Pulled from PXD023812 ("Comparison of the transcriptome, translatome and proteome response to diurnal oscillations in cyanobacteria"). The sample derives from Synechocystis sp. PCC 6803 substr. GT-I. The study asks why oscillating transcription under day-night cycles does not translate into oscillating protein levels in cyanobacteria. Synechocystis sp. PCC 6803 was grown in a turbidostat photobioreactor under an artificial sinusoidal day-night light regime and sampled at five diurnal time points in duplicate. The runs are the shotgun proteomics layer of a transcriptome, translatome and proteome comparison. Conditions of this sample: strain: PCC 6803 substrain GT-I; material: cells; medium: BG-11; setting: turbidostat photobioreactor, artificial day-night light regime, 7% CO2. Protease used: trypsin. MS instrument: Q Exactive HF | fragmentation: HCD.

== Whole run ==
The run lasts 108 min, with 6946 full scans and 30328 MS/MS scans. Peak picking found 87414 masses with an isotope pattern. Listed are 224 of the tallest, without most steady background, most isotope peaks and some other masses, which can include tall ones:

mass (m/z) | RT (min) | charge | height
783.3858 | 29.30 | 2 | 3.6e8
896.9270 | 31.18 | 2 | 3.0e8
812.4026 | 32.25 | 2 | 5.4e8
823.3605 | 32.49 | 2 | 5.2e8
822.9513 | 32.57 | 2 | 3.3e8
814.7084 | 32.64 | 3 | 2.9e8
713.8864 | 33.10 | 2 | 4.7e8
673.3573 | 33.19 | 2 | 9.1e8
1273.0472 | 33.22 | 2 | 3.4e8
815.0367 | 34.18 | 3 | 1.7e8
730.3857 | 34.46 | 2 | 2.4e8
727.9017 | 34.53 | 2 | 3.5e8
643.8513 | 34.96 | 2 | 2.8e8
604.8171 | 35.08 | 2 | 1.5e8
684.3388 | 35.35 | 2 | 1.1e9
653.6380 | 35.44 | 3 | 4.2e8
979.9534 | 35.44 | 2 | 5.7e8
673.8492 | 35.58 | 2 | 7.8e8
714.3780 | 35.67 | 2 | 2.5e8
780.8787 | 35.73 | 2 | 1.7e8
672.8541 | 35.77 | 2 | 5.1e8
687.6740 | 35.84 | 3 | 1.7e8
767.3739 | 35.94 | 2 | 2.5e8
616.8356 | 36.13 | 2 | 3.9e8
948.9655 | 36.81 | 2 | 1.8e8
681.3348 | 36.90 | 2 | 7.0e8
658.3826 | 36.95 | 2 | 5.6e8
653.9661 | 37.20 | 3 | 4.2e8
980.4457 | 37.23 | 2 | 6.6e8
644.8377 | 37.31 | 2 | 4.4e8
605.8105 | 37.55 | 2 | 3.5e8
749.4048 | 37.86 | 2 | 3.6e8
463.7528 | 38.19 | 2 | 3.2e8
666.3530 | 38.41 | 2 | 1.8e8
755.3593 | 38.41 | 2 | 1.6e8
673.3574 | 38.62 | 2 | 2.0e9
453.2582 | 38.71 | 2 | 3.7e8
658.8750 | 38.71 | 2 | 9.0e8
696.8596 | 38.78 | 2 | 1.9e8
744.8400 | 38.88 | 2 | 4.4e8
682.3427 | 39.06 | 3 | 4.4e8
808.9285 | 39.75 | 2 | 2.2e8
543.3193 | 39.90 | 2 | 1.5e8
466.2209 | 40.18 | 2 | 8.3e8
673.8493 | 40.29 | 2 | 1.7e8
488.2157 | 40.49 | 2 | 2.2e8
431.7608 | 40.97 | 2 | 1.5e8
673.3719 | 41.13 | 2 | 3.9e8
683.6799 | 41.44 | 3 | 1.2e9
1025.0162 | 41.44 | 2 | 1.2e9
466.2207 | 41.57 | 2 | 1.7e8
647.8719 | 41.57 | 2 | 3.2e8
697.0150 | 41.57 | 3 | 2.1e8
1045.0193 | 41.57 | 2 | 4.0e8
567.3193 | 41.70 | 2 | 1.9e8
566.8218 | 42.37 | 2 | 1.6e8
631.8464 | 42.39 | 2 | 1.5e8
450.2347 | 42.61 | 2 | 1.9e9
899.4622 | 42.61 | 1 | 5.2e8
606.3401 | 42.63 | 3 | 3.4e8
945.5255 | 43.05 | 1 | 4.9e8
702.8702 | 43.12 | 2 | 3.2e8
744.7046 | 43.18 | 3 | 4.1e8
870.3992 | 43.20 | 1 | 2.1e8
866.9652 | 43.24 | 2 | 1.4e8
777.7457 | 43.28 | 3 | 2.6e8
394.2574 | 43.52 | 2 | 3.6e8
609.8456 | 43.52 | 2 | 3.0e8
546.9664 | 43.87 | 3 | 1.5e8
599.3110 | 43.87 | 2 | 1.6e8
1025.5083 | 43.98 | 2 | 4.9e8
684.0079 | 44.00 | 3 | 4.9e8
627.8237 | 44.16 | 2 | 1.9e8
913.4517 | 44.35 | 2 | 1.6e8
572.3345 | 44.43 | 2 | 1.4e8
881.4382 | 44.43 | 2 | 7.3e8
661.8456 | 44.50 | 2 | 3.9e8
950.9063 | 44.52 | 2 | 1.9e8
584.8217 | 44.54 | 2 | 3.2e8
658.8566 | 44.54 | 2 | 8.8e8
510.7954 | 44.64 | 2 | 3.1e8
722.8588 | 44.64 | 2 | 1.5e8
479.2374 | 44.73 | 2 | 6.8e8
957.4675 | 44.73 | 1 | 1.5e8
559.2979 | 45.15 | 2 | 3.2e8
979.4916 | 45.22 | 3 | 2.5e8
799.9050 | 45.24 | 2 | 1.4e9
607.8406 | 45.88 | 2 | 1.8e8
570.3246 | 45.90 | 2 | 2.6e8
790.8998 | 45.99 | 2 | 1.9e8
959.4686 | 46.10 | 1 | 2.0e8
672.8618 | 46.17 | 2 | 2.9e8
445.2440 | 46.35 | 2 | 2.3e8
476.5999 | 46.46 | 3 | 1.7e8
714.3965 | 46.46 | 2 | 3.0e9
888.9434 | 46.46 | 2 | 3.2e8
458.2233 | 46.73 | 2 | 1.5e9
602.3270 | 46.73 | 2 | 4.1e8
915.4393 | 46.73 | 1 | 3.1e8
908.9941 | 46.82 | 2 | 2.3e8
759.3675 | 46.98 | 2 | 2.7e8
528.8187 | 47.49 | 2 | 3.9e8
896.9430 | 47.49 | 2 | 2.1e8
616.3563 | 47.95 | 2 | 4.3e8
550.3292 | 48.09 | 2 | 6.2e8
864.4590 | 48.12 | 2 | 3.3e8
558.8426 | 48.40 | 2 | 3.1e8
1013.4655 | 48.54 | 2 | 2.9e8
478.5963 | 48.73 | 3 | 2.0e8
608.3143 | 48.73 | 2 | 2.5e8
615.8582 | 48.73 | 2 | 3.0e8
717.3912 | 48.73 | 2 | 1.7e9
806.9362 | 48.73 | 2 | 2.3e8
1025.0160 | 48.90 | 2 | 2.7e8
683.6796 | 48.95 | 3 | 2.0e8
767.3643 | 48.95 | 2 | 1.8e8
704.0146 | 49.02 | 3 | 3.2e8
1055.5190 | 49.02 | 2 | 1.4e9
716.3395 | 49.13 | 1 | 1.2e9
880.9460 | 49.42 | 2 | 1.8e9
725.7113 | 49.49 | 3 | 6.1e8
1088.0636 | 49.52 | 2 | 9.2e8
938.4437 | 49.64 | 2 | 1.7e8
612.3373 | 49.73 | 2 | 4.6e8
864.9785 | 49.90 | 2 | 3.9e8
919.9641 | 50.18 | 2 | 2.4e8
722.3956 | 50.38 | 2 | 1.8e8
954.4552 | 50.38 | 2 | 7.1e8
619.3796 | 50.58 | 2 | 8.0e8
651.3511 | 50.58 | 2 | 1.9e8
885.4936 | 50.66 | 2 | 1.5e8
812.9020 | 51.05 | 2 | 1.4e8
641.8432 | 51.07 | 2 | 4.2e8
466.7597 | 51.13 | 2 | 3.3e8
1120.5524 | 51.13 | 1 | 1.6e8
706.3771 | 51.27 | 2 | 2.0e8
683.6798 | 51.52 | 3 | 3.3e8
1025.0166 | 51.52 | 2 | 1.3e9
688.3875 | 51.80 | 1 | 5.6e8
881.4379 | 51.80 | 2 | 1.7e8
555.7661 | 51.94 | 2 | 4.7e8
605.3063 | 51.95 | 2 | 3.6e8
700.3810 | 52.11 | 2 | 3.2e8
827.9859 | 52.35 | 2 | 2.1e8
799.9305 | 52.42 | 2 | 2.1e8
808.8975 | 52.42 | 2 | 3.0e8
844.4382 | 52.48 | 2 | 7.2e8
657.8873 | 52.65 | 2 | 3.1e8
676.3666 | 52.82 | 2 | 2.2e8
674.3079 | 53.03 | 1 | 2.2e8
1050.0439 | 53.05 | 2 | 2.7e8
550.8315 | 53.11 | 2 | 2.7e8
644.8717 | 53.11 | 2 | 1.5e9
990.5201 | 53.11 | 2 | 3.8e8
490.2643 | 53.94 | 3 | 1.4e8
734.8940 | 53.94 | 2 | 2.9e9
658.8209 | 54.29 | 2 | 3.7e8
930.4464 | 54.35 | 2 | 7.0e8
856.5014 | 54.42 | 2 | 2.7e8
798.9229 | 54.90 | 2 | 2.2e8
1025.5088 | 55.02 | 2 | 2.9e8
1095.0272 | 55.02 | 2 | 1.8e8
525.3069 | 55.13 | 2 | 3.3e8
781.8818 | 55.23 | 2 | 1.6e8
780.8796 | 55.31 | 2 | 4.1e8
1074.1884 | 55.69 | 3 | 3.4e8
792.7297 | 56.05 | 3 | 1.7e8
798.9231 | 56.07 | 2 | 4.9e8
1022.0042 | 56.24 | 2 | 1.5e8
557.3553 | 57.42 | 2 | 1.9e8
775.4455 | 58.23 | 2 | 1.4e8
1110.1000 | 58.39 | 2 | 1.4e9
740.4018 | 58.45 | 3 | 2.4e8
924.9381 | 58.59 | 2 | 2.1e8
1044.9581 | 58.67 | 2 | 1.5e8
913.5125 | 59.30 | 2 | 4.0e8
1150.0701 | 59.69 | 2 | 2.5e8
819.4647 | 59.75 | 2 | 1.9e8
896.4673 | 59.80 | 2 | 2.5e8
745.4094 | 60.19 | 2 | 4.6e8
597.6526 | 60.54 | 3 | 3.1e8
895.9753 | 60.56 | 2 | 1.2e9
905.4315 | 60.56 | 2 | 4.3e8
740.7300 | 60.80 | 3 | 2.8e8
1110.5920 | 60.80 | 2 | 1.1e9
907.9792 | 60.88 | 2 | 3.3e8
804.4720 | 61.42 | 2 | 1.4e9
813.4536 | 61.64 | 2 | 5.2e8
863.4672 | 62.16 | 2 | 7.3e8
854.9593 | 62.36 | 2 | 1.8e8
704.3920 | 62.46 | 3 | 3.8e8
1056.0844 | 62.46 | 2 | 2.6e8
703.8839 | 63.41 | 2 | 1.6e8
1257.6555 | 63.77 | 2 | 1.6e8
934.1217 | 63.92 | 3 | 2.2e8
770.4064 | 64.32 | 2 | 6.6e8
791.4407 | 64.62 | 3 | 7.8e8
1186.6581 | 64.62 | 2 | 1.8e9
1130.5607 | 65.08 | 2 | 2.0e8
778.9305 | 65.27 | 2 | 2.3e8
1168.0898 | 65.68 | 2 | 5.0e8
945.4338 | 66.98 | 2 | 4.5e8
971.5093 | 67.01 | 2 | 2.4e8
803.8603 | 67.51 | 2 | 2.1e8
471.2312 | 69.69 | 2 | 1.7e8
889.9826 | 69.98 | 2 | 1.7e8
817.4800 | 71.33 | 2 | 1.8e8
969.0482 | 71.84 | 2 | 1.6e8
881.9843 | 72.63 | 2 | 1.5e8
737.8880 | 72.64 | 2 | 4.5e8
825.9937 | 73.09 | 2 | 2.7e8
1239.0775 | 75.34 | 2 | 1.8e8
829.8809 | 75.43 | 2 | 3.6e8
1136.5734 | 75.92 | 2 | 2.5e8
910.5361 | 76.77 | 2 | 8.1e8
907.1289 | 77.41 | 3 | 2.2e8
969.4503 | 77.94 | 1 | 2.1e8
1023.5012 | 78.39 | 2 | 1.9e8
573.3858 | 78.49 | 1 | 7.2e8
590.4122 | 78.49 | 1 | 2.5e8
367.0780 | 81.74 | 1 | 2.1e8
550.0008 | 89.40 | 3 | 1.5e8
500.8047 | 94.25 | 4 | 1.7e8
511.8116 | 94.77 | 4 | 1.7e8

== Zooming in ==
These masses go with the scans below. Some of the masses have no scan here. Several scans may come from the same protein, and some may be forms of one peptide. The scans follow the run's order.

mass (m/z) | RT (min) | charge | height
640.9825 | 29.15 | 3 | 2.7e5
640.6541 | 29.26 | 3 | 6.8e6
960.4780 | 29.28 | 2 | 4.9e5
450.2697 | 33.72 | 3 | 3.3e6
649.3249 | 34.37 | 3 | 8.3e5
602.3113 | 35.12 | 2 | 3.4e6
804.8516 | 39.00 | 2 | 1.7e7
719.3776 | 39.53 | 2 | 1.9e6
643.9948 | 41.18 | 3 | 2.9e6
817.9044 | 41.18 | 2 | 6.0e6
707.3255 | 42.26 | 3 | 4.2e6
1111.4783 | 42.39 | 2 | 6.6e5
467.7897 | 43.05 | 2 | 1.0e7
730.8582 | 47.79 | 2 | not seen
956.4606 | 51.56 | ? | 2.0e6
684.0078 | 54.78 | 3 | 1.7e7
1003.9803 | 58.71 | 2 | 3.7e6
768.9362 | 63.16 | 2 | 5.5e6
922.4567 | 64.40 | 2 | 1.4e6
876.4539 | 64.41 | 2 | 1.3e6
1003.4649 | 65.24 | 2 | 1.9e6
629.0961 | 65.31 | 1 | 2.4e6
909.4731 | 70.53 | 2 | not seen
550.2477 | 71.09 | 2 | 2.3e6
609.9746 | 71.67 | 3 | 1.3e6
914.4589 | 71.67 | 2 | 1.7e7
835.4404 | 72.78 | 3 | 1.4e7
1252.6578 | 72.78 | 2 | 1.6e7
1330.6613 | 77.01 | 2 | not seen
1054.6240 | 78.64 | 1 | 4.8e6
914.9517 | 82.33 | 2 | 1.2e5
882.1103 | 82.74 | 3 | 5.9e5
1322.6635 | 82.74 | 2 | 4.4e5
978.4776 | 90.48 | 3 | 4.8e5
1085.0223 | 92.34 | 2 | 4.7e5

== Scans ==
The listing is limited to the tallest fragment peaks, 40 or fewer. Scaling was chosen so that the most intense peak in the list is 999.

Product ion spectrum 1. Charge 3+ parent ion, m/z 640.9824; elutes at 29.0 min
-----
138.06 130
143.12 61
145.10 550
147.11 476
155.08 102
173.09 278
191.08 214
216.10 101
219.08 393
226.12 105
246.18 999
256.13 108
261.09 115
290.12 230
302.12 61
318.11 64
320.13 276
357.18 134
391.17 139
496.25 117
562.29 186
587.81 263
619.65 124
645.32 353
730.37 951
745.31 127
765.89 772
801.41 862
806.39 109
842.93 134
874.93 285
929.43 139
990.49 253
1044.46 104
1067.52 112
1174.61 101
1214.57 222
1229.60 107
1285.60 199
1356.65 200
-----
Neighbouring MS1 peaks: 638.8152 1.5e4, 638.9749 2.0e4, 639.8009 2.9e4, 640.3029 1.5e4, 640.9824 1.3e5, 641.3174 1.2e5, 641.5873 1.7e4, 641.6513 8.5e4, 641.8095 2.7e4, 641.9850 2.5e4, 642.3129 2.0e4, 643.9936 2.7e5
Assigned peaks: 145.10 [a2], 147.11 [y1], 155.08 [b2-H2O], 173.09 [b2], 191.08 [AM(ox)-CO internal], 219.08 [AM(ox) internal], 246.18 [y2], 256.13 [b3-CH4SO], 290.12 [AM(ox)A internal], 302.12 [b3-H2O], 320.13 [b3], 357.18 [AGID internal], 391.17 [b4], 587.81 [y11^2+], 619.65 [precursor-CH4SO^3+], 645.32 [y12^2+], 730.37 [y14^2+], 765.89 [y15^2+], 801.41 [y16^2+], 842.93 [y17-CH4SO^2+], 874.93 [y17^2+], 990.49 [y9], 1174.61 [y11]
Top candidate: TAM(ox)AAGIDAIN(deam)RTEGADVK
Chance of being right: 85%

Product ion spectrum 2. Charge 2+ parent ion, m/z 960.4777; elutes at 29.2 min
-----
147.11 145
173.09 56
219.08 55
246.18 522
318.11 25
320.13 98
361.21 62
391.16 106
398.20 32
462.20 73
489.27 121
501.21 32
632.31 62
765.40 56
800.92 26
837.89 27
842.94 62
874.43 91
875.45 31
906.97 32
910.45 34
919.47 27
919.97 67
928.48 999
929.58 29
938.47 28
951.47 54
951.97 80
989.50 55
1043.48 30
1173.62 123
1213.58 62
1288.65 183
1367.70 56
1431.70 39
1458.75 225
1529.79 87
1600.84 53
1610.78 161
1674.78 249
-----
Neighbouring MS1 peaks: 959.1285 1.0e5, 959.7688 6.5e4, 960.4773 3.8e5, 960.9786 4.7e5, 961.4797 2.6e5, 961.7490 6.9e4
Against scan 1, the neutral mass is about 0.98 Da lighter. Recurring here: that scan's b2, b3, b4, y1 and y2. Moved by the same mass, divided by the ion's charge: that scan's y9 to 989.50, y11 to 1173.62, y15^2+ to 765.40, y16^2+ to 800.92, y17^2+ to 874.43.
Assigned peaks: 147.11 [y1], 173.09 [b2], 219.08 [AM(ox) internal], 246.18 [y2], 320.13 [b3], 361.21 [y3], 391.16 [b4], 398.20 [b5-CH4SO], 462.20 [b5], 489.27 [y5], 501.21 [b6-H2O], 632.31 [b7], 765.40 [y15^2+], 800.92 [y16^2+], 837.89 [b17^2+], 874.43 [y17^2+], 928.48 [precursor-CH4SO^2+], 951.47 [precursor-H2O^2+], 951.97 [precursor-NH3^2+], 989.50 [y9], 1173.62 [y11], 1288.65 [y12], 1367.70 [b14-CH4SO], 1458.75 [y14], 1529.79 [y15], 1600.84 [y16], 1610.78 [b17-CH4SO], 1674.78 [b17]
Top candidate: TAM(ox)AAGIDAINRTEGADVK
Chance of being right: 99%

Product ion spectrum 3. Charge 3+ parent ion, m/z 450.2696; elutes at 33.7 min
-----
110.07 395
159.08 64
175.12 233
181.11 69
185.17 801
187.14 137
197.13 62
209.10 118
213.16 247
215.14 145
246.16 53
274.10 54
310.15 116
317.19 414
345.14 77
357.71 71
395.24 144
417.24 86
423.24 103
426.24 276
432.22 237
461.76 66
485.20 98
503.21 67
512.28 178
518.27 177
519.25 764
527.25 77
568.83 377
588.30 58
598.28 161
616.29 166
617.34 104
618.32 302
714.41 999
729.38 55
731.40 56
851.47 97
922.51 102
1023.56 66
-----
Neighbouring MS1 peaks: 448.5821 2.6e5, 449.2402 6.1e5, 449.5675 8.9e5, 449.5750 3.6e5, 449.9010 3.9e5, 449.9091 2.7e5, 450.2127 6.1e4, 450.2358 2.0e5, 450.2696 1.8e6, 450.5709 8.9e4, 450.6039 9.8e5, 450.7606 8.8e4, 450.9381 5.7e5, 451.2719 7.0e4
Assigned peaks: 110.07 [H immonium], 175.12 [y1], 181.11 [AH-CO internal], 185.17 [a2], 187.14 [IT-CO internal], 197.13 [IT-H2O internal], 209.10 [AH internal], 213.16 [b2], 215.14 [IT internal], 310.15 [TAH internal], 357.71 [y6^2+], 417.24 [y7-H2O^2+], 423.24 [ITAH internal], 426.24 [y7^2+], 461.76 [y8^2+], 512.28 [y9^2+], 568.83 [y10^2+], 714.41 [y6], 851.47 [y7], 922.51 [y8], 1023.56 [y9]
Top candidate: LVITAHPTEIVR
Chance of being right: 99%

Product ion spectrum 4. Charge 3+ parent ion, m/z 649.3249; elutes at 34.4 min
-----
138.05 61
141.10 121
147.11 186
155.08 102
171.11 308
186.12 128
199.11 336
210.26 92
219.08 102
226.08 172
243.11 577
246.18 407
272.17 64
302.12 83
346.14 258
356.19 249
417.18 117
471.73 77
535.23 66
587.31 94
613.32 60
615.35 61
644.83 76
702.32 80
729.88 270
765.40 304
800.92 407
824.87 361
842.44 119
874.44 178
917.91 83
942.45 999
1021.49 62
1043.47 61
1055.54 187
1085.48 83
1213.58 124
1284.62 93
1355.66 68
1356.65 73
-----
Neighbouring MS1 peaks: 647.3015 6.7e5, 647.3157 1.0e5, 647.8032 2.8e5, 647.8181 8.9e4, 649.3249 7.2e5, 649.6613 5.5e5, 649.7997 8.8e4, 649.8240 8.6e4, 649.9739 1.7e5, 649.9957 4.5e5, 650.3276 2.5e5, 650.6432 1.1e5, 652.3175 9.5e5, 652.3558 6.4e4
Assigned peaks: 147.11 [y1], 171.11 [a2], 199.11 [b2], 219.08 [AM(ox) internal], 246.18 [y2], 346.14 [b3], 417.18 [b4], 587.31 [y11^2+], 644.83 [y12^2+], 729.88 [y14^2+], 765.40 [y15^2+], 800.92 [y16^2+], 842.44 [y17-CH4SO^2+], 874.44 [y17^2+]
Top candidate: (+26)-TAM(ox)AAGIDAINRTEGADVK
Chance of being right: 35%

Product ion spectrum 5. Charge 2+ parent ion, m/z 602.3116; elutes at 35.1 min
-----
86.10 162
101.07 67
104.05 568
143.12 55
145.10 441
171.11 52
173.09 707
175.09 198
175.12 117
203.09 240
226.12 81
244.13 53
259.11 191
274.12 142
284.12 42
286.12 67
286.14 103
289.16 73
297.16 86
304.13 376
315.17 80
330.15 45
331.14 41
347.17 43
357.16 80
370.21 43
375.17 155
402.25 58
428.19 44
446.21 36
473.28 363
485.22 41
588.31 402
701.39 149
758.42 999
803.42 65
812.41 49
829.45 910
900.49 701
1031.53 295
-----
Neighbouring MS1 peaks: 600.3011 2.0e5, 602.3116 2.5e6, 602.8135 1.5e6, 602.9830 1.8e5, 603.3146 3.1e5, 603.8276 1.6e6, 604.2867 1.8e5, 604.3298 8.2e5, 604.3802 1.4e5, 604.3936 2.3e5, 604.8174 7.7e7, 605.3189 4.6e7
Assigned peaks: 86.10 [L/I immonium], 104.05 [M immonium], 143.12 [GI-CO internal], 145.10 [a2], 171.11 [GI internal], 173.09 [b2], 175.09 [AM-CO internal], 175.12 [y1], 203.09 [AM internal], 274.12 [AMA internal], 286.12 [b3-H2O], 286.14 [GID internal], 289.16 [y2], 304.13 [b3], 331.14 [MAAG internal], 347.17 [a4], 357.16 [b4-H2O], 375.17 [b4], 402.25 [y3], 428.19 [b5-H2O], 446.21 [b5], 473.28 [y4], 485.22 [b6-H2O], 588.31 [y5], 701.39 [y6], 758.42 [y7], 829.45 [y8], 900.49 [y9], 1031.53 [y10]
Top candidate: TAMAAGIDAINR
Chance of being right: 99%

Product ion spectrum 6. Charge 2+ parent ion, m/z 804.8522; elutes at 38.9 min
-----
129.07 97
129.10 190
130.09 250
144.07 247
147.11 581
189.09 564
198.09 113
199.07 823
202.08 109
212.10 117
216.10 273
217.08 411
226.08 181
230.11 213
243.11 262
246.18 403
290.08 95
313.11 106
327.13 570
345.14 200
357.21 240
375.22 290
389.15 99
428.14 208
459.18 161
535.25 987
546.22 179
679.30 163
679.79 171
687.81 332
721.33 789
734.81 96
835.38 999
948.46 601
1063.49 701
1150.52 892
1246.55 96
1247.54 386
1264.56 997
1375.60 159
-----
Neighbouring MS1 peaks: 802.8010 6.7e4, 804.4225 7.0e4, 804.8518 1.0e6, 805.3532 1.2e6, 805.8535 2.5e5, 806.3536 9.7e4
Assigned peaks: 129.10 [y1-H2O], 130.09 [y1-NH3], 147.11 [y1], 189.09 [a2], 199.07 [b2-H2O], 202.08 [NS internal], 212.10 [TQ-H2O internal], 217.08 [b2], 230.11 [TQ internal], 243.11 [QN internal], 246.18 [y2], 290.08 [C(cam)E internal], 327.13 [b3-H2O], 345.14 [b3], 357.21 [y3-H2O], 375.22 [y3], 389.15 [C(cam)EV internal], 459.18 [b4], 535.25 [y4], 546.22 [b5], 687.81 [y11-H2O^2+], 721.33 [y5], 835.38 [y6], 948.46 [y7], 1063.49 [y8], 1150.52 [y9], 1246.55 [y10-H2O], 1247.54 [y10-NH3], 1264.56 [y10], 1375.60 [y11-NH3]
Top candidate: DTQNSDLNWC(cam)EVK
Chance of being right: 99%

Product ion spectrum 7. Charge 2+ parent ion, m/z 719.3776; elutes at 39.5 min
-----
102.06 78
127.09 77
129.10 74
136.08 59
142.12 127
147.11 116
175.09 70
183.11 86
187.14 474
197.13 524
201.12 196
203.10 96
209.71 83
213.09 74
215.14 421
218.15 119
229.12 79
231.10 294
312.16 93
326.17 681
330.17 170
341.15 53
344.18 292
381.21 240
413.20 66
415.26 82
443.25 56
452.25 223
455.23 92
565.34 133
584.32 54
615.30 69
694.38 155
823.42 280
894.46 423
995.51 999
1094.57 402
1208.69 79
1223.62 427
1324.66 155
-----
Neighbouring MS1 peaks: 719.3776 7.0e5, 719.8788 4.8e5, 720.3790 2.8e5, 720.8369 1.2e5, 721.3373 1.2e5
Assigned peaks: 102.06 [E immonium], 129.10 [y1-H2O], 136.08 [Y immonium], 147.11 [y1], 187.14 [a2], 197.13 [b2-H2O], 201.12 [y2-NH3], 203.10 [TE-CO internal], 213.09 [TE-H2O internal], 215.14 [b2], 218.15 [y2], 229.12 [EV internal], 231.10 [TE internal], 312.16 [TEV-H2O internal], 326.17 [b3-H2O], 330.17 [TEV internal], 344.18 [b3], 381.21 [y3], 415.26 [a4], 443.25 [b4], 452.25 [y4], 565.34 [y5], 694.38 [y6], 823.42 [y7], 894.46 [y8], 995.51 [y9], 1094.57 [y10], 1223.62 [y11], 1324.66 [y12]
Top candidate: ITEVTAEELAYAK
Chance of being right: 99%

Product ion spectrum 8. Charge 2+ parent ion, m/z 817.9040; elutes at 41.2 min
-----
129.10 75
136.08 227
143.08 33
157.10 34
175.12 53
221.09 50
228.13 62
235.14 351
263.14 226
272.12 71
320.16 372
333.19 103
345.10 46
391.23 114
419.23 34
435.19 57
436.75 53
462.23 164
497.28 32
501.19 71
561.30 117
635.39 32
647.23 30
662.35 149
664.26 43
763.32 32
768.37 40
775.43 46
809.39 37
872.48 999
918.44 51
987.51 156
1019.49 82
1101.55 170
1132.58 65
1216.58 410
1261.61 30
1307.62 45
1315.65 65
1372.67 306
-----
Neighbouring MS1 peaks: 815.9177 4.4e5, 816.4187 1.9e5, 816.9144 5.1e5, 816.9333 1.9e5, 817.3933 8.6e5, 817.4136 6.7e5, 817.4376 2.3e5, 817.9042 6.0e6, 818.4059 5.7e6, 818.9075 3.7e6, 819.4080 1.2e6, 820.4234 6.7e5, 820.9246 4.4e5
Assigned peaks: 129.10 [GV-CO internal], 136.08 [Y immonium], 157.10 [GV internal], 175.12 [y1], 221.09 [YG internal], 235.14 [a2], 263.14 [b2], 320.16 [b3], 333.19 [y3], 345.10 [DND internal], 391.23 [a4], 419.23 [b4], 435.19 [YGVD internal], 436.75 [y8^2+], 462.23 [y4], 561.30 [y5], 662.35 [y6], 763.32 [b7], 768.37 [y14^2+], 775.43 [y7], 809.39 [precursor-NH3^2+], 872.48 [y8], 987.51 [y9], 1101.55 [y10], 1216.58 [y11], 1315.65 [y12], 1372.67 [y13]
Top candidate: VYGVDNDPLTVESAR
Chance of being right: 99%
Probably co-isolated: AAETELTVAEDLDEK, charge 2, m/z 817.39; its peaks: 143.08 [b2], 272.12 [b3], 918.44 [y8], 1019.49 [y9], 1132.58 [y10], 1261.61 [y11]

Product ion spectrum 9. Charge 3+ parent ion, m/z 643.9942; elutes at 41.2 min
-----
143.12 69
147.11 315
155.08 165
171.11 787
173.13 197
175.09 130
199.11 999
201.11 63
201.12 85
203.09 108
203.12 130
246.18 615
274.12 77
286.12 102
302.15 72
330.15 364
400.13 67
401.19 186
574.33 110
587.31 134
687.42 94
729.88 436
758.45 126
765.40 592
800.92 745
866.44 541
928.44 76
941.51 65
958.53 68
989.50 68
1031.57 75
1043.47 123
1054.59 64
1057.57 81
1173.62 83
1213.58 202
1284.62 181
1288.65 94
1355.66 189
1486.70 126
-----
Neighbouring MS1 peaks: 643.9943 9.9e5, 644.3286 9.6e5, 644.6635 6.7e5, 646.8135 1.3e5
Against scan 2, the neutral mass is about 10.02 Da heavier. The peaks in common include that scan's y1, y2, y9, y11, y12, y15^2+ and y16^2+. Moved by the same mass: that scan's b3 to 330.15, b4 to 401.19.
Assigned peaks: 147.11 [y1], 171.11 [a2], 175.09 [AM-CO internal], 199.11 [b2], 203.09 [AM internal], 246.18 [y2], 274.12 [AMA internal], 302.15 [a3], 330.15 [b3], 401.19 [b4], 587.31 [y11^2+], 729.88 [y14^2+], 765.40 [y15^2+], 800.92 [y16^2+], 866.44 [y17^2+], 989.50 [y9], 1173.62 [y11], 1288.65 [y12]
Top candidate: (+26)-TAMAAGIDAINRTEGADVK
Chance of being right: 85%

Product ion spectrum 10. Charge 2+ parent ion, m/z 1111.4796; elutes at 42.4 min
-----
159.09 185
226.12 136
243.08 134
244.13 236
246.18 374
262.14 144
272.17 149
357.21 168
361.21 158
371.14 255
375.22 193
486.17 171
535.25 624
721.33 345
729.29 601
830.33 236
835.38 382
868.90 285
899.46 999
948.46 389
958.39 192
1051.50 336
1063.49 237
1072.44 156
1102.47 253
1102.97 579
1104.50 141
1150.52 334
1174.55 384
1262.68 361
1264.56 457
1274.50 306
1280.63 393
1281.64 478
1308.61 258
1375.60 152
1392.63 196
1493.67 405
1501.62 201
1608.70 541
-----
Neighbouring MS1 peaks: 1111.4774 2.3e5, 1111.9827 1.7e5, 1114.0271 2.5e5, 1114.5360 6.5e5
Compared with scan 6, the neutral mass is about 613.25 Da heavier. Recurring here: scan 6's y3, y4, y5, y6, y7, y8, y9 and y10. Moved by the same mass: that scan's b2 to 830.33 (b7 here), b3 to 958.39 (b8 here), b4 to 1072.44 (b9 here).
Assigned peaks: 159.09 [W immonium], 243.08 [b2], 244.13 [DK internal], 246.18 [y2], 357.21 [y3-H2O], 371.14 [b3], 375.22 [y3], 486.17 [b4], 535.25 [y4], 721.33 [y5], 729.29 [b6], 830.33 [b7], 835.38 [y6], 868.90 [y14^2+], 948.46 [y7], 958.39 [b8], 1063.49 [y8], 1072.44 [b9], 1102.47 [precursor-H2O^2+], 1102.97 [precursor-NH3^2+], 1150.52 [y9], 1264.56 [y10], 1274.50 [b11], 1375.60 [y11-NH3], 1392.63 [y11], 1493.67 [y12], 1501.62 [b13], 1608.70 [y13]
Top candidate: C(pyrocam)VQDKDTQNSDLNWC(cam)EVK
Chance of being right: 75%

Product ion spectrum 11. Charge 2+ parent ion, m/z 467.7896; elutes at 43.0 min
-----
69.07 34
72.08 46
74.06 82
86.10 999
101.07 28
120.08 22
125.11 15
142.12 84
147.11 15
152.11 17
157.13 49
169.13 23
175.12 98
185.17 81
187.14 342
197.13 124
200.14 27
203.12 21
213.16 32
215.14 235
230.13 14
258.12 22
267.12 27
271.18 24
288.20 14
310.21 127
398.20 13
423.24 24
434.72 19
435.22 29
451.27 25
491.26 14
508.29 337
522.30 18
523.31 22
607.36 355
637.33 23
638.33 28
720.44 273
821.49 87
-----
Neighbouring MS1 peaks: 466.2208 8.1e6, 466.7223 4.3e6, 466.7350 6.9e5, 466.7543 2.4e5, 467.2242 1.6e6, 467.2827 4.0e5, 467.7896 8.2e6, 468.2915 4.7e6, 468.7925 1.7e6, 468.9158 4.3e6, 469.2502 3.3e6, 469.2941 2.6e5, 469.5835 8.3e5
Assigned peaks: 72.08 [V immonium], 74.06 [T immonium], 86.10 [L/I immonium], 175.12 [y1], 185.17 [IV-CO internal], 187.14 [a2], 197.13 [b2-H2O], 213.16 [IV internal], 215.14 [b2], 271.18 [y2-NH3], 288.20 [y2], 310.21 [b3-H2O], 451.27 [y3], 491.26 [y4-NH3], 508.29 [y4], 607.36 [y5], 720.44 [y6], 821.49 [y7]
Top candidate: ITIVGYIR
Chance of being right: 99%

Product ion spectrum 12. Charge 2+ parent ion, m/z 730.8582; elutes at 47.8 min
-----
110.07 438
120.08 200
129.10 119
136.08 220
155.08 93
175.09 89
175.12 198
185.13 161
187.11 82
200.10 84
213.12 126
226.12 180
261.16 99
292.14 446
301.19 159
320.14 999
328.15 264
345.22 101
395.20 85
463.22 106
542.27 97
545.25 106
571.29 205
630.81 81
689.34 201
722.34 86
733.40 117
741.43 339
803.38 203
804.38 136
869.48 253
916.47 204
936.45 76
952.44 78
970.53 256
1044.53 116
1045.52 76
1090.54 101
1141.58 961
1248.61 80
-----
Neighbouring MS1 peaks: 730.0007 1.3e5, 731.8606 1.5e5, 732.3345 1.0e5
Assigned peaks: 110.07 [H immonium], 120.08 [F immonium], 136.08 [Y immonium], 155.08 [a2], 175.12 [y1], 226.12 [PQ internal], 292.14 [a3], 320.14 [b3], 395.20 [y3], 542.27 [y4], 545.25 [b5], 571.29 [y9^2+], 689.34 [y5], 722.34 [precursor-NH3^2+], 803.38 [y6], 916.47 [y7], 1044.53 [y8], 1141.58 [y9]
Top candidate: (pyro)-QAHPQINFFYGR
Chance of being right: 99%

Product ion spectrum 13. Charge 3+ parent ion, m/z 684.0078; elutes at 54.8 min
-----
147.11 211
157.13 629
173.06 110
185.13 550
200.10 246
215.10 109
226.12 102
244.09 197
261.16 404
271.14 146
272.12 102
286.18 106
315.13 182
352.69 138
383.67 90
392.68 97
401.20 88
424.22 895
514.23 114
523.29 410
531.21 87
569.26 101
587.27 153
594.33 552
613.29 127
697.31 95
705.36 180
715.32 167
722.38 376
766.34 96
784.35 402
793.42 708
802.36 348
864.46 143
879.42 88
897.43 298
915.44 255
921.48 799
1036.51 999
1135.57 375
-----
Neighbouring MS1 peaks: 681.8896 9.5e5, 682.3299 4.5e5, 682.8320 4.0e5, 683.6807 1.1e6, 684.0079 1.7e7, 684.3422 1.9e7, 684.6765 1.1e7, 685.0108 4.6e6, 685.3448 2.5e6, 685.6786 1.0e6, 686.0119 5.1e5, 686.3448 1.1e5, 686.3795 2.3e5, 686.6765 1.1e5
Assigned peaks: nothing assigned
Top candidate: not identified

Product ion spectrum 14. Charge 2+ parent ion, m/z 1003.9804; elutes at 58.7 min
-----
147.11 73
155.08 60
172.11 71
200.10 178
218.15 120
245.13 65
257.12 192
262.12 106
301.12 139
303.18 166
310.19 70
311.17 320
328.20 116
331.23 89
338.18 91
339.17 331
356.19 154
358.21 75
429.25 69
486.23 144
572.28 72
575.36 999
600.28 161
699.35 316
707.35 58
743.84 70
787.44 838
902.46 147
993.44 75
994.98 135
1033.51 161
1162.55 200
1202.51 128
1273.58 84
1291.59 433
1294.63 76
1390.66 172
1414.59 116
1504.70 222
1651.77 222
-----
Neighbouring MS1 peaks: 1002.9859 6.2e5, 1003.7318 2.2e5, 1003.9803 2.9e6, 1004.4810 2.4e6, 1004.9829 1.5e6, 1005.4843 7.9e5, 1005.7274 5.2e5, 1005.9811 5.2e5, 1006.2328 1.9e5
Assigned peaks: 147.11 [y1], 172.11 [a2], 200.10 [b2], 218.15 [y2], 245.13 [PF internal], 257.12 [b3], 262.12 [FN internal], 328.20 [a4], 331.23 [y3], 338.18 [b4-H2O], 339.17 [b4-NH3], 356.19 [b4], 358.21 [PFL internal], 429.25 [PFLA internal], 486.23 [b5-NH3], 575.36 [y5], 600.28 [b6-NH3], 699.35 [b7-NH3], 787.44 [y7], 902.46 [y8], 994.98 [precursor-H2O^2+], 1033.51 [y9], 1162.55 [y10], 1202.51 [b11-H2O], 1273.58 [y11-H2O], 1291.59 [y11], 1390.66 [y12], 1414.59 [b13-H2O], 1504.70 [y13], 1651.77 [y14]
Top candidate: QAGVFNVEEMDPDPFLAK
Chance of being right: 99%

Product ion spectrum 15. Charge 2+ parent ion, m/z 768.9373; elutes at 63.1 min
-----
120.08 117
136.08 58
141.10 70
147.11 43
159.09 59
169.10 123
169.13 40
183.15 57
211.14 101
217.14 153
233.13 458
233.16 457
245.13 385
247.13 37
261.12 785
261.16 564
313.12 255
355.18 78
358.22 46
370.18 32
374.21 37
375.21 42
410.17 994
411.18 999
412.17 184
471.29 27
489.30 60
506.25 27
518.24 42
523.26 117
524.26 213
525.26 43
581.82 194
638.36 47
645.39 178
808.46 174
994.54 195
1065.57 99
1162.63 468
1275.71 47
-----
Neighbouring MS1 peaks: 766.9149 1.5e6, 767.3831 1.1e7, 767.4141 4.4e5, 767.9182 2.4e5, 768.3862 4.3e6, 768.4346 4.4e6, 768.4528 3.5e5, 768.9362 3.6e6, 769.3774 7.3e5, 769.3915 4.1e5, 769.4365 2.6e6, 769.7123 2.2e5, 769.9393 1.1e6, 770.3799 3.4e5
Assigned peaks: 120.08 [F immonium], 136.08 [Y immonium], 147.11 [y1], 159.09 [W immonium], 233.16 [a2], 261.16 [b2], 355.18 [PAW internal], 471.29 [b4], 489.30 [y5], 518.24 [PAWY internal], 581.82 [y11^2+], 638.36 [y12^2+], 645.39 [y7], 808.46 [y8], 994.54 [y9], 1065.57 [y10], 1162.63 [y11], 1275.71 [y12]
Top candidate: FLLPAWYGVGTALK picked at isotope +1
Chance of being right: 99%

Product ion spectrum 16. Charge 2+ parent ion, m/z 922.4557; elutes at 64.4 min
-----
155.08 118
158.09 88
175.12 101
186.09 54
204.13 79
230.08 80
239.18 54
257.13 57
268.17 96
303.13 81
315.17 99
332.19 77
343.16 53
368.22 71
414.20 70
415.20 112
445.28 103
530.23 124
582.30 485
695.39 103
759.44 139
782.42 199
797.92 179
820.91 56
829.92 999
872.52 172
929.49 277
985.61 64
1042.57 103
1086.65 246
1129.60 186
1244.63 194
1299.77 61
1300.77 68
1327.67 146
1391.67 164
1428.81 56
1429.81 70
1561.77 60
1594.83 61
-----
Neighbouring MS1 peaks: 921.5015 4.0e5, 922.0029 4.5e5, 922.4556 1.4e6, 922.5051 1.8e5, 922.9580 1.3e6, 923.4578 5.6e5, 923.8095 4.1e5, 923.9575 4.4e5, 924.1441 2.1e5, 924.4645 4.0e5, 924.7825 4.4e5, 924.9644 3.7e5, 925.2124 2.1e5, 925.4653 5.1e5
Assigned peaks: 155.08 [PG internal], 158.09 [a2], 175.12 [y1], 186.09 [b2], 268.17 [PGI internal], 415.20 [PGIM(ox) internal], 530.23 [PGIM(ox)D internal], 582.30 [y4], 695.39 [y5], 782.42 [y6], 797.92 [y14-CH4SO^2+], 820.91 [y14-H2O^2+], 829.92 [y14^2+], 929.49 [y7], 1042.57 [y8], 1129.60 [y9], 1244.63 [y10], 1327.67 [y11-CH4SO], 1391.67 [y11], 1561.77 [y13], 1594.83 [y14-CH4SO]
Top candidate: NAPGIM(ox)DSLFSLPFYR
Chance of being right: 99%
Probably co-isolated: GGDLAENVTILSQVLQGK, charge 2, m/z 921.50; its peaks: 204.13 [y2], 230.08 [b3], 332.19 [y3], 343.16 [b4], 414.20 [b5], 445.28 [y4], 759.44 [y7], 872.52 [y8], 985.61 [y9], 1086.65 [y10], 1299.77 [y12], 1428.81 [y13]

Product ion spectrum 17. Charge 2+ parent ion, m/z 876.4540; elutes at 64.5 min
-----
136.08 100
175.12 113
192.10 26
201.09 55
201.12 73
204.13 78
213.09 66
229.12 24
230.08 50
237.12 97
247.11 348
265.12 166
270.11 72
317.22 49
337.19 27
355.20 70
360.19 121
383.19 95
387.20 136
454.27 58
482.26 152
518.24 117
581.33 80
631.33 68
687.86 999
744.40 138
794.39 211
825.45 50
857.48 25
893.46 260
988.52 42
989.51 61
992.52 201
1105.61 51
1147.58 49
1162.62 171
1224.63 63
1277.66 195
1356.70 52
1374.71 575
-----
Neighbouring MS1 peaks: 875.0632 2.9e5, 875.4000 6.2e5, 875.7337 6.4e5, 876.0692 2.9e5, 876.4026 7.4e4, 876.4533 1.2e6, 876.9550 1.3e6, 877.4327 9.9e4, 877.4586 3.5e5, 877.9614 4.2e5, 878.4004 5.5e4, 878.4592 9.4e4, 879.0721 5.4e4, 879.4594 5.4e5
Assigned peaks: 136.08 [Y immonium], 175.12 [y1], 213.09 [PN(deam) internal], 237.12 [a2], 247.11 [b2-H2O], 265.12 [b2], 270.11 [PN(deam)G internal], 360.19 [b3-H2O], 383.19 [LPN(deam)G internal], 387.20 [y3], 482.26 [PN(deam)GLV internal], 518.24 [y4], 581.33 [PN(deam)GLVV internal], 631.33 [y5], 687.86 [y12^2+], 744.40 [y13^2+], 794.39 [y6], 893.46 [y7], 992.52 [y8], 1105.61 [y9], 1162.62 [y10], 1277.66 [y11], 1356.70 [y12-H2O], 1374.71 [y12]
Top candidate: YTLPN(deam)GLVVYLMPDR
Chance of being right: 99%

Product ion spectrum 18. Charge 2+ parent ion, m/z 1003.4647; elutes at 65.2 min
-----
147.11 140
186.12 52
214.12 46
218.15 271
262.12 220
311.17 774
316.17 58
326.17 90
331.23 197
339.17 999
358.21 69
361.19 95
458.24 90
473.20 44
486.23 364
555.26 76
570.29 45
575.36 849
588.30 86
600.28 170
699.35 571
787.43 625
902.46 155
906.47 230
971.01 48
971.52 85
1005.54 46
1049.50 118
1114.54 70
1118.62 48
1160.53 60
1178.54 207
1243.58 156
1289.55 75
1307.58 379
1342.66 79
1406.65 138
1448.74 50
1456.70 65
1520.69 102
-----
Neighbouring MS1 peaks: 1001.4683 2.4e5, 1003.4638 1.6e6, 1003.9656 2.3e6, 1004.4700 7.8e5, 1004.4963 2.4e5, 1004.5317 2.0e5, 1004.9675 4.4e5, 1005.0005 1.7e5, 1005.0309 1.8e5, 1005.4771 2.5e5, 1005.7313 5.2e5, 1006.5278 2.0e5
Relative to scan 14, this peptide measures about 1.03 Da lighter. Shared peaks include scan 14's y1, y2, y3, y5, y7 and y8.
Assigned peaks: 147.11 [y1], 186.12 [NV-CO internal], 214.12 [NV internal], 218.15 [y2], 262.12 [FN internal], 311.17 [a4], 331.23 [y3], 339.17 [b4], 358.21 [PFL internal], 361.19 [VFN internal], 458.24 [a5], 486.23 [b5], 570.29 [PDPFL internal], 575.36 [y5], 600.28 [b6], 699.35 [b7], 787.43 [y7], 902.46 [y8], 1049.50 [y9], 1114.54 [y10-CH4SO], 1160.53 [y10-H2O], 1178.54 [y10], 1243.58 [y11-CH4SO], 1307.58 [y11], 1342.66 [y12-CH4SO], 1406.65 [y12], 1456.70 [y13-CH4SO], 1520.69 [y13]
Top candidate: (pyro)-QAGVFNVEEM(ox)DPDPFLAK
Chance of being right: 99%

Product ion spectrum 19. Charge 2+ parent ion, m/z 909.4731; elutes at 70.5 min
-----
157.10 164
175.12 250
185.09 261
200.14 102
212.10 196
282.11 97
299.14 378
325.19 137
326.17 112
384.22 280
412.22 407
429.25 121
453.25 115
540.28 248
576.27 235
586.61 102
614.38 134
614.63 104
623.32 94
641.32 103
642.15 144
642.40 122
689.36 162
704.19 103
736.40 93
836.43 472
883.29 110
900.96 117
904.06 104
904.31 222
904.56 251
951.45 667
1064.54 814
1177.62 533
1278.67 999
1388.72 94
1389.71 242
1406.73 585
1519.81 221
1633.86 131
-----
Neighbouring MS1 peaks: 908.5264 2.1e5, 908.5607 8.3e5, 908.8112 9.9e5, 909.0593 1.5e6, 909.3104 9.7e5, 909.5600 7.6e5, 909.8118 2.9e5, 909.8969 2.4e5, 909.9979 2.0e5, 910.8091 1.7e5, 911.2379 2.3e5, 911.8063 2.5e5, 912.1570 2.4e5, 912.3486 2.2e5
Assigned peaks: 157.10 [a2], 175.12 [y1], 185.09 [b2], 212.10 [PN internal], 282.11 [b3-NH3], 299.14 [b3], 325.19 [PNL internal], 384.22 [a4], 412.22 [b4], 453.25 [PNLQ internal], 540.28 [b5], 576.27 [y5], 623.32 [b6-H2O], 641.32 [b6], 689.36 [y6], 736.40 [b7-H2O], 836.43 [y7], 900.96 [precursor-NH3^2+], 951.45 [y8], 1064.54 [y9], 1177.62 [y10], 1278.67 [y11], 1388.72 [y12-H2O], 1389.71 [y12-NH3], 1406.73 [y12], 1519.81 [y13], 1633.86 [y14]
Top candidate: SPNLQTLLDFINATDR
Chance of being right: 99%

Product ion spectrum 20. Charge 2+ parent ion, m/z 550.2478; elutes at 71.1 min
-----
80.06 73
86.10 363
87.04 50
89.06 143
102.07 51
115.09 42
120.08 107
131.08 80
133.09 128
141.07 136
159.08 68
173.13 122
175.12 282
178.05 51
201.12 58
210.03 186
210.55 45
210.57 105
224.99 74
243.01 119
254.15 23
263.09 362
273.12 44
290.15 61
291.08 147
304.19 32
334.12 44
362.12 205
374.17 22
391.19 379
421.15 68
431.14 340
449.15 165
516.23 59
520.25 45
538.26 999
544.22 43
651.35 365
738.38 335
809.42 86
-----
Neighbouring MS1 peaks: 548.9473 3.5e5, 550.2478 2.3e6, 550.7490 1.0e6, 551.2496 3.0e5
Assigned peaks: 86.10 [L/I immonium], 120.08 [F immonium], 131.08 [AS-CO internal], 141.07 [AS-H2O internal], 159.08 [AS internal], 173.13 [SL-CO internal], 175.12 [y1], 201.12 [SL internal], 263.09 [a2], 273.12 [y2-NH3], 290.15 [y2], 291.08 [b2], 334.12 [a3], 362.12 [b3], 374.17 [y3-NH3], 391.19 [y3], 421.15 [a4], 431.14 [b4-H2O], 449.15 [b4], 520.25 [y4-H2O], 538.26 [y4], 544.22 [b5-H2O], 651.35 [y5], 738.38 [y6], 809.42 [y7]
Top candidate: C(pyrocam)FASLFTDR
Chance of being right: 75%

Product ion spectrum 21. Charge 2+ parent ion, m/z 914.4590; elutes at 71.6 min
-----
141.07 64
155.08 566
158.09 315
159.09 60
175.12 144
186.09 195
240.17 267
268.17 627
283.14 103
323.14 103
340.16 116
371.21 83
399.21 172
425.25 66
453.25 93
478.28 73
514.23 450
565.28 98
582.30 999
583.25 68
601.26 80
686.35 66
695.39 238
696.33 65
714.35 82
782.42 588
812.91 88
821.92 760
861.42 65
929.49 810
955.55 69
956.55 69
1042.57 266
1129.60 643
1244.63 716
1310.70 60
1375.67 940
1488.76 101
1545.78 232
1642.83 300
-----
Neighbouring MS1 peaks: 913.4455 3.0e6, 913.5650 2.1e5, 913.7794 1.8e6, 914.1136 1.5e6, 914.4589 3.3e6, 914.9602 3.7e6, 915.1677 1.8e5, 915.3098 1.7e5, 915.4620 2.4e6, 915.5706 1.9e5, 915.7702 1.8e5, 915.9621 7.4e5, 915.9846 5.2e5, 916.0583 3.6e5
Compared with scan 16, the neutral mass is about 15.99 Da lighter. The peaks in common include scan 16's y1, y4, y5, y6, y7, y8, y9 and y10. Shifted by that mass, divided by the ion's charge: that scan's y11 to 1375.67, y13 to 1545.78, y14^2+ to 821.92.
Assigned peaks: 155.08 [PG internal], 158.09 [a2], 175.12 [y1], 186.09 [b2], 268.17 [PGI internal], 283.14 [b3], 323.14 [b4-NH3], 340.16 [b4], 399.21 [PGIM internal], 425.25 [a5], 453.25 [b5], 514.23 [PGIMD internal], 565.28 [y4-NH3], 582.30 [y4], 601.26 [PGIMDS internal], 695.39 [y5], 782.42 [y6], 812.91 [y14-H2O^2+], 821.92 [y14^2+], 929.49 [y7], 1042.57 [y8], 1129.60 [y9], 1244.63 [y10], 1375.67 [y11], 1488.76 [y12], 1545.78 [y13], 1642.83 [y14]
Top candidate: NAPGIMDSLFSLPFYR
Chance of being right: 99%

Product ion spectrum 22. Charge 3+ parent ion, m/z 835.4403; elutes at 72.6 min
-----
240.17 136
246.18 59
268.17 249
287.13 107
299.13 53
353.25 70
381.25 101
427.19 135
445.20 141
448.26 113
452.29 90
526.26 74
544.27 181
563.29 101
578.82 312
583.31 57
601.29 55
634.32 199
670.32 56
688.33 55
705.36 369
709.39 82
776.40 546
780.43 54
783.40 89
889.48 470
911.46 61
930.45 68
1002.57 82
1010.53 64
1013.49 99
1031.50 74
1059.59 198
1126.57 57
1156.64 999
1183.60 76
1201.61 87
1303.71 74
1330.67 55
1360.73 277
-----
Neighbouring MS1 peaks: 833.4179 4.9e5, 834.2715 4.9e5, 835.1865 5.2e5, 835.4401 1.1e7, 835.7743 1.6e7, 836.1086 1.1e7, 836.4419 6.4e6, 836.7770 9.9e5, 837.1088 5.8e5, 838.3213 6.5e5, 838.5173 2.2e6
Assigned peaks: 246.18 [y2], 268.17 [PGI internal], 287.13 [b3], 381.25 [PGIL internal], 427.19 [b5-H2O], 445.20 [b5], 448.26 [y4], 452.29 [PGILA internal], 526.26 [b6-H2O], 544.27 [b6], 563.29 [y5], 578.82 [y12^2+], 601.29 [b7], 634.32 [y6], 670.32 [b8-H2O], 688.33 [b8], 705.36 [y7], 776.40 [y8], 783.40 [b9-H2O], 889.48 [y9], 930.45 [b10], 1002.57 [y10], 1013.49 [b11-H2O], 1031.50 [b11], 1059.59 [y11], 1126.57 [b12-H2O], 1156.64 [y12], 1183.60 [b13-H2O], 1201.61 [b13], 1303.71 [y13], 1330.67 [b14-H2O], 1360.73 [y14]
Top candidate: SAQSAVGSIETIGFPGILAAADAMVK
Chance of being right: 99%

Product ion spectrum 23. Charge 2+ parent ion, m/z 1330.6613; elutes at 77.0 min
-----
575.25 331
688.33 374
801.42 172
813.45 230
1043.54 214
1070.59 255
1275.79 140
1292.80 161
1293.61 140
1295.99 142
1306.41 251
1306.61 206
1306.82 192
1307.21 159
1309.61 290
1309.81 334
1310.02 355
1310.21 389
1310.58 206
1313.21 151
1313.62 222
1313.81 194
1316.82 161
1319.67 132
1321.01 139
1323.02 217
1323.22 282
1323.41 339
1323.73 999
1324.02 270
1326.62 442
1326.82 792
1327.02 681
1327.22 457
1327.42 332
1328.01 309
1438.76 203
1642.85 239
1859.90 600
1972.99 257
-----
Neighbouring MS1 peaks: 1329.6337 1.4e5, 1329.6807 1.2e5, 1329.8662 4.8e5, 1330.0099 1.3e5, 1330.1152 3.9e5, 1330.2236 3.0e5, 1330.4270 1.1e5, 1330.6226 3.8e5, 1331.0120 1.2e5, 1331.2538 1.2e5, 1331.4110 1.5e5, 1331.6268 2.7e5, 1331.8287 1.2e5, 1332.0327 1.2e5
Assigned peaks: 575.25 [b6], 688.33 [b7], 801.42 [b8], 813.45 [y7], 1043.54 [y20^2+], 1070.59 [y10], 1323.73 [y13], 1438.76 [y14], 1642.85 [y16], 1859.90 [y18], 1972.99 [y19]
Top candidate: DAGLM(ox)ALLGC(cam)GFDPGVTGVFTAYALK
Chance of being right: 90%

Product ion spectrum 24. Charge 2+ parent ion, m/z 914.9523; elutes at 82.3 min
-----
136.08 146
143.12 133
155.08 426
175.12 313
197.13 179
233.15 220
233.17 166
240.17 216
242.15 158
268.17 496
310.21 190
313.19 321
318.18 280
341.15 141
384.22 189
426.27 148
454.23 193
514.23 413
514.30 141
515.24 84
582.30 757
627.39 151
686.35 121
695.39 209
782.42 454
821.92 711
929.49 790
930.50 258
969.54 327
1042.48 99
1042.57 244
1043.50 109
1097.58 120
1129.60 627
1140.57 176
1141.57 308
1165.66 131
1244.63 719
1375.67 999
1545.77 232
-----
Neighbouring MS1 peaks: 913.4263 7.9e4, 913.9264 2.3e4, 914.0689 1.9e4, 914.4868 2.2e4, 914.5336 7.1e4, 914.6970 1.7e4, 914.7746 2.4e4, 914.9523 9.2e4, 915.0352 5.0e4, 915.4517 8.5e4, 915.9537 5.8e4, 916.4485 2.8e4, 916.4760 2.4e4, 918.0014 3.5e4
Relative to scan 21, the neutral mass is about 0.99 Da heavier. Recurring here: scan 21's y6, y7, y8, y9, y10, y11, y13 and y14^2+. Shifted by that mass: that scan's b4 to 341.15, b5 to 454.23.
Assigned peaks: 136.08 [Y immonium], 155.08 [PG internal], 175.12 [y1], 268.17 [PGI internal], 341.15 [b4], 454.23 [b5], 514.23 [PGIMD internal], 582.30 [y4], 695.39 [y5], 782.42 [y6], 821.92 [y14^2+], 929.49 [y7], 1042.57 [y8], 1129.60 [y9], 1244.63 [y10], 1375.67 [y11], 1545.77 [y13]
Top candidate: N(deam)APGIMDSLFSLPFYR
Chance of being right: 98%

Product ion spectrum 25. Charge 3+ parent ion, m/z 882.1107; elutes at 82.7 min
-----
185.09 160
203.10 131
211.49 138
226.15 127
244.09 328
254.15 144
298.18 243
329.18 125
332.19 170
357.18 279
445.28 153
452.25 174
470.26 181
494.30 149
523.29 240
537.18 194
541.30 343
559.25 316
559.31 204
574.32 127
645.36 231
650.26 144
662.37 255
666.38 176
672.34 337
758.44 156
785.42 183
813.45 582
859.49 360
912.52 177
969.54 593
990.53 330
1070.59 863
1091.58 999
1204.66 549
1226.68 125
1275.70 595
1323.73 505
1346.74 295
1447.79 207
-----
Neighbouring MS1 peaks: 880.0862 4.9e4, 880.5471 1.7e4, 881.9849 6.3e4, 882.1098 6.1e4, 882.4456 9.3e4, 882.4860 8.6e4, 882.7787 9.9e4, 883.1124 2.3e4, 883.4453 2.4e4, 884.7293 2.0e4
Against scan 23, the neutral mass is about 16.00 Da lighter. The peaks in common include that scan's y7, y10 and y13. Moved by the same mass: scan 23's b6 to 559.25, b7 to 672.34, b8 to 785.42.
Assigned peaks: 244.09 [b3], 254.15 [PGV internal], 329.18 [a4], 357.18 [b4], 494.30 [y4], 559.25 [b6], 662.37 [y13^2+], 666.38 [y6], 672.34 [b7], 785.42 [b8], 813.45 [y7], 912.52 [y8], 969.54 [y9], 1070.59 [y10], 1226.68 [y12], 1323.73 [y13]
Top candidate: DAGLMALLGC(cam)GFDPGVTGVFTAYALK
Chance of being right: 99%
Probably co-isolated: TTLTAAITMTLAELGGAK, charge 2, m/z 881.99; its peaks: 203.10 [b2], 332.19 [y4], 445.28 [y5], 559.31 [b6], 574.32 [y6], 645.36 [y7], 758.44 [y8], 859.49 [y9], 990.53 [y10], 1091.58 [y11], 1204.66 [y12], 1275.70 [y13], 1346.74 [y14], 1447.79 [y15]

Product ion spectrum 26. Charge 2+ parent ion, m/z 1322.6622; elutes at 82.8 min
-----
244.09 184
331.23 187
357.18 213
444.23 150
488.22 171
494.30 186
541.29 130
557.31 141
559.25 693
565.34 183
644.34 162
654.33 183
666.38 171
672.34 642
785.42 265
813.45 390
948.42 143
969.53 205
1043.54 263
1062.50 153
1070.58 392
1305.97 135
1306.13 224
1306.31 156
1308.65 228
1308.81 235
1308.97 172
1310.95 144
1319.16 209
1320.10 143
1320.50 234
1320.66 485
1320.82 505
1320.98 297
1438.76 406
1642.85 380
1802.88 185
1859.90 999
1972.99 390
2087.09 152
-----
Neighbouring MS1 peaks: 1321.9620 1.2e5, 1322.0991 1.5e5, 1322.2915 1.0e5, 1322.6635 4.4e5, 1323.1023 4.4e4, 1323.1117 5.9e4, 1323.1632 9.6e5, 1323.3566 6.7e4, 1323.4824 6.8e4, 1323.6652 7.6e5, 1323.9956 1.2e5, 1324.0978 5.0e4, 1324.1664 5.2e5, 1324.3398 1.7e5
The same neutral mass as scan 25, at another charge and at about the same time. The peaks in common include scan 25's b6, b7, b8, y4, y6, y7, y9 and y10.
Assigned peaks: 244.09 [b3], 331.23 [y3], 357.18 [b4], 444.23 [LLGC(cam) internal], 488.22 [b5], 494.30 [y4], 559.25 [b6], 565.34 [y5], 644.34 [a7], 654.33 [b7-H2O], 666.38 [y6], 672.34 [b7], 785.42 [b8], 813.45 [y7], 969.53 [y9], 1043.54 [y20^2+], 1070.58 [y10], 1438.76 [y14], 1642.85 [y16], 1802.88 [y17], 1859.90 [y18], 1972.99 [y19]
Top candidate: DAGLMALLGC(cam)GFDPGVTGVFTAYALK
Chance of being right: 99%

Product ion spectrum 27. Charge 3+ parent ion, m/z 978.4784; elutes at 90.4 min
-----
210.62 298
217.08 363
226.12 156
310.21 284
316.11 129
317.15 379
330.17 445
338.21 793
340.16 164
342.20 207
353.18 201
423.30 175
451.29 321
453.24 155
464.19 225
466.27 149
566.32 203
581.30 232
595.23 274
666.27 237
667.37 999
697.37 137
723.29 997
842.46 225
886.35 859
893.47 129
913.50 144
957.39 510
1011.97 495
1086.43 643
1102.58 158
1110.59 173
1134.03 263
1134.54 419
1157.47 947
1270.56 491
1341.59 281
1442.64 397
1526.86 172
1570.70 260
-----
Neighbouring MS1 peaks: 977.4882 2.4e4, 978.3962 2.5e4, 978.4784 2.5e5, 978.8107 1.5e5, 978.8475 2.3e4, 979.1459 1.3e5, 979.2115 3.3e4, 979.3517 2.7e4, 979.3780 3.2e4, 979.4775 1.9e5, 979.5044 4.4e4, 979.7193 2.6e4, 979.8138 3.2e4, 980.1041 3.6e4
Assigned peaks: 217.08 [DT internal], 226.12 [PQ internal], 310.21 [a3], 330.17 [LDT internal], 338.21 [b3], 340.16 [PQN internal], 342.20 [ILD internal], 423.30 [a4], 451.29 [b4], 453.24 [PQNL internal], 464.19 [y3], 566.32 [b5], 581.30 [PQNLQ internal], 595.23 [y4], 666.27 [y5], 667.37 [b6], 697.37 [PFPQNL internal], 723.29 [y6], 886.35 [y7], 893.47 [b8-H2O], 957.39 [y8], 1011.97 [y18^2+], 1086.43 [y9], 1134.03 [y20^2+], 1134.54 [y20^2+ iso1], 1157.47 [y10], 1270.56 [y11], 1341.59 [y12], 1442.64 [y13], 1570.70 [y14]
Top candidate: (pyro)-QLILDTPFPQNLQTAIAEAYGAMC(cam)ER
Chance of being right: 99%

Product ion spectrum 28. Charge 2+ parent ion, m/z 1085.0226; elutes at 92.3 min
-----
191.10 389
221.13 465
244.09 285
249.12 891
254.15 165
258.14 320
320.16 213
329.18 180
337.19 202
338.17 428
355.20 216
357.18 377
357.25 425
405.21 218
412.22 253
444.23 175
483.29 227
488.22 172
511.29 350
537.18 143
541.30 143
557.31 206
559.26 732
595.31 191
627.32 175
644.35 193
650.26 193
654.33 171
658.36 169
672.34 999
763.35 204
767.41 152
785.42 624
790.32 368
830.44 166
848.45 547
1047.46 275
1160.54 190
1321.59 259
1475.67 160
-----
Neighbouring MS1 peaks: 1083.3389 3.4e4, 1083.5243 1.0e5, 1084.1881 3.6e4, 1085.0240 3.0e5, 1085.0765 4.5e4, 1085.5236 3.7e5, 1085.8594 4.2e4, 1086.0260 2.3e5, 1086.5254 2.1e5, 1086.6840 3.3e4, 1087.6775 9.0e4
Relative to scan 26, the neutral mass is about 475.28 Da lighter. Recurring here: scan 26's b3, b4, b5, b6, b7 and b8. Shifted by that mass: scan 26's y6 to 191.10 (y2 here), y7 to 338.17 (y3 here), y10 to 595.31 (y6 here).
Assigned peaks: 191.10 [y2], 221.13 [FT-CO internal], 244.09 [b3], 249.12 [FT internal], 254.15 [PGV internal], 258.14 [GVT internal], 320.16 [y3-H2O], 329.18 [a4], 338.17 [y3], 355.20 [PGVT internal], 357.18 [b4], 405.21 [TGVF internal], 412.22 [PGVTG internal], 444.23 [LLGC(cam) internal], 488.22 [b5], 511.29 [PGVTGV internal], 559.26 [b6], 595.31 [y6], 644.35 [a7], 654.33 [b7-H2O], 672.34 [b7], 767.41 [b8-H2O], 785.42 [b8], 830.44 [y9-H2O], 848.45 [y9], 1321.59 [b13], 1475.67 [b15]
Top candidate: DAGLMALLGC(cam)GFDPGVTGVFTA
Chance of being right: 99%

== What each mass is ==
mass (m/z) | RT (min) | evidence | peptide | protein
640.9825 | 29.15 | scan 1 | TAM(ox)AAGIDAIN(deam)RTEGADVK | ccmK4
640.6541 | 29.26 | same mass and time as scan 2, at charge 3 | TAM(ox)AAGIDAINRTEGADVK | ccmK4
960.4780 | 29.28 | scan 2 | TAM(ox)AAGIDAINRTEGADVK | ccmK4
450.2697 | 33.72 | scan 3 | LVITAHPTEIVR | ppc
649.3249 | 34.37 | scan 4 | (+26)-TAM(ox)AAGIDAINRTEGADVK (only a guess) | ccmK4, if the peptide is right
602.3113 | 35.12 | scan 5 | TAMAAGIDAINR | ccmK4
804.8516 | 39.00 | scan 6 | DTQNSDLNWC(cam)EVK | Slr0333 protein (Q55541)
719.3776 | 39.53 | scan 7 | ITEVTAEELAYAK | ymxG
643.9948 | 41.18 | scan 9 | (+26)-TAMAAGIDAINRTEGADVK | ccmK4
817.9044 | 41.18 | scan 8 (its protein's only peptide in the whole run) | VYGVDNDPLTVESAR | prmA (rests on one peptide)
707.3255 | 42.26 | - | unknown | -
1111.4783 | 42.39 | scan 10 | C(pyrocam)VQDKDTQNSDLNWC(cam)EVK (uncertain) | Slr0333 protein (Q55541), if the peptide is right
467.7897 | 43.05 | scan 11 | ITIVGYIR | ccmK4
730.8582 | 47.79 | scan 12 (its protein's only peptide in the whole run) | (pyro)-QAHPQINFFYGR | cbiX (rests on one peptide)
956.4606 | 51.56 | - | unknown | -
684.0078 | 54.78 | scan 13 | unknown | -
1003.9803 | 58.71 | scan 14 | QAGVFNVEEMDPDPFLAK | slr0049
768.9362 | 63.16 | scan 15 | FLLPAWYGVGTALK picked at isotope +1 | ppc
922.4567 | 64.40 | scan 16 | NAPGIM(ox)DSLFSLPFYR | ppc
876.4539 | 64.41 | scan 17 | YTLPN(deam)GLVVYLMPDR | ymxG
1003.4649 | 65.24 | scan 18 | (pyro)-QAGVFNVEEM(ox)DPDPFLAK | slr0049
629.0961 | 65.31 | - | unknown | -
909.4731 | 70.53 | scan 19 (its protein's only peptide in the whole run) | SPNLQTLLDFINATDR | Uncharacterized protein (Q6ZEQ9) (rests on one peptide)
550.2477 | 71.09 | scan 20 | C(pyrocam)FASLFTDR (uncertain) | ppsA, if the peptide is right
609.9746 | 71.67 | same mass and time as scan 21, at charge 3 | NAPGIMDSLFSLPFYR | ppc
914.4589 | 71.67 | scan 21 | NAPGIMDSLFSLPFYR | ppc
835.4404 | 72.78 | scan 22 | SAQSAVGSIETIGFPGILAAADAMVK | ccmK4
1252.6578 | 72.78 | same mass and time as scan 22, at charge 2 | SAQSAVGSIETIGFPGILAAADAMVK | ccmK4
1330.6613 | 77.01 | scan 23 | DAGLM(ox)ALLGC(cam)GFDPGVTGVFTAYALK | slr0049
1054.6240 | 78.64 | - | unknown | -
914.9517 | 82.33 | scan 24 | N(deam)APGIMDSLFSLPFYR | ppc
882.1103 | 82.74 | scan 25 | DAGLMALLGC(cam)GFDPGVTGVFTAYALK | slr0049
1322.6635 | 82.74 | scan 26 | DAGLMALLGC(cam)GFDPGVTGVFTAYALK | slr0049
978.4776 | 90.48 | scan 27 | (pyro)-QLILDTPFPQNLQTAIAEAYGAMC(cam)ER | ppsA
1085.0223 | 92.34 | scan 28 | DAGLMALLGC(cam)GFDPGVTGVFTA | slr0049

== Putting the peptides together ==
- Scans 1, 2, 5, 9, 11 and 22: 4 peptides of Carboxysome shell protein CcmK4 (ccmK4, P73407). These scans cover residues 2-27, 31-38 and 57-75 of its 112 residues. Scan 4 may belong here too.
- Scans 3, 15, 16, 21 and 24: 3 peptides of Phosphoenolpyruvate carboxylase (ppc, P74299). These scans cover residues 198-209, 618-633 and 862-875 of its 1034 residues.
- Scans 7 and 17: 2 peptides of Processing protease (ymxG, P74016). These scans cover residues 81-95 and 405-417 of its 513 residues.
- Scans 14, 18, 23, 25, 26 and 28: 3 peptides of Carboxyaminopropylagmatine dehydrogenase (slr0049, Q55131). These scans cover residues 127-152 and 361-378 of its 398 residues.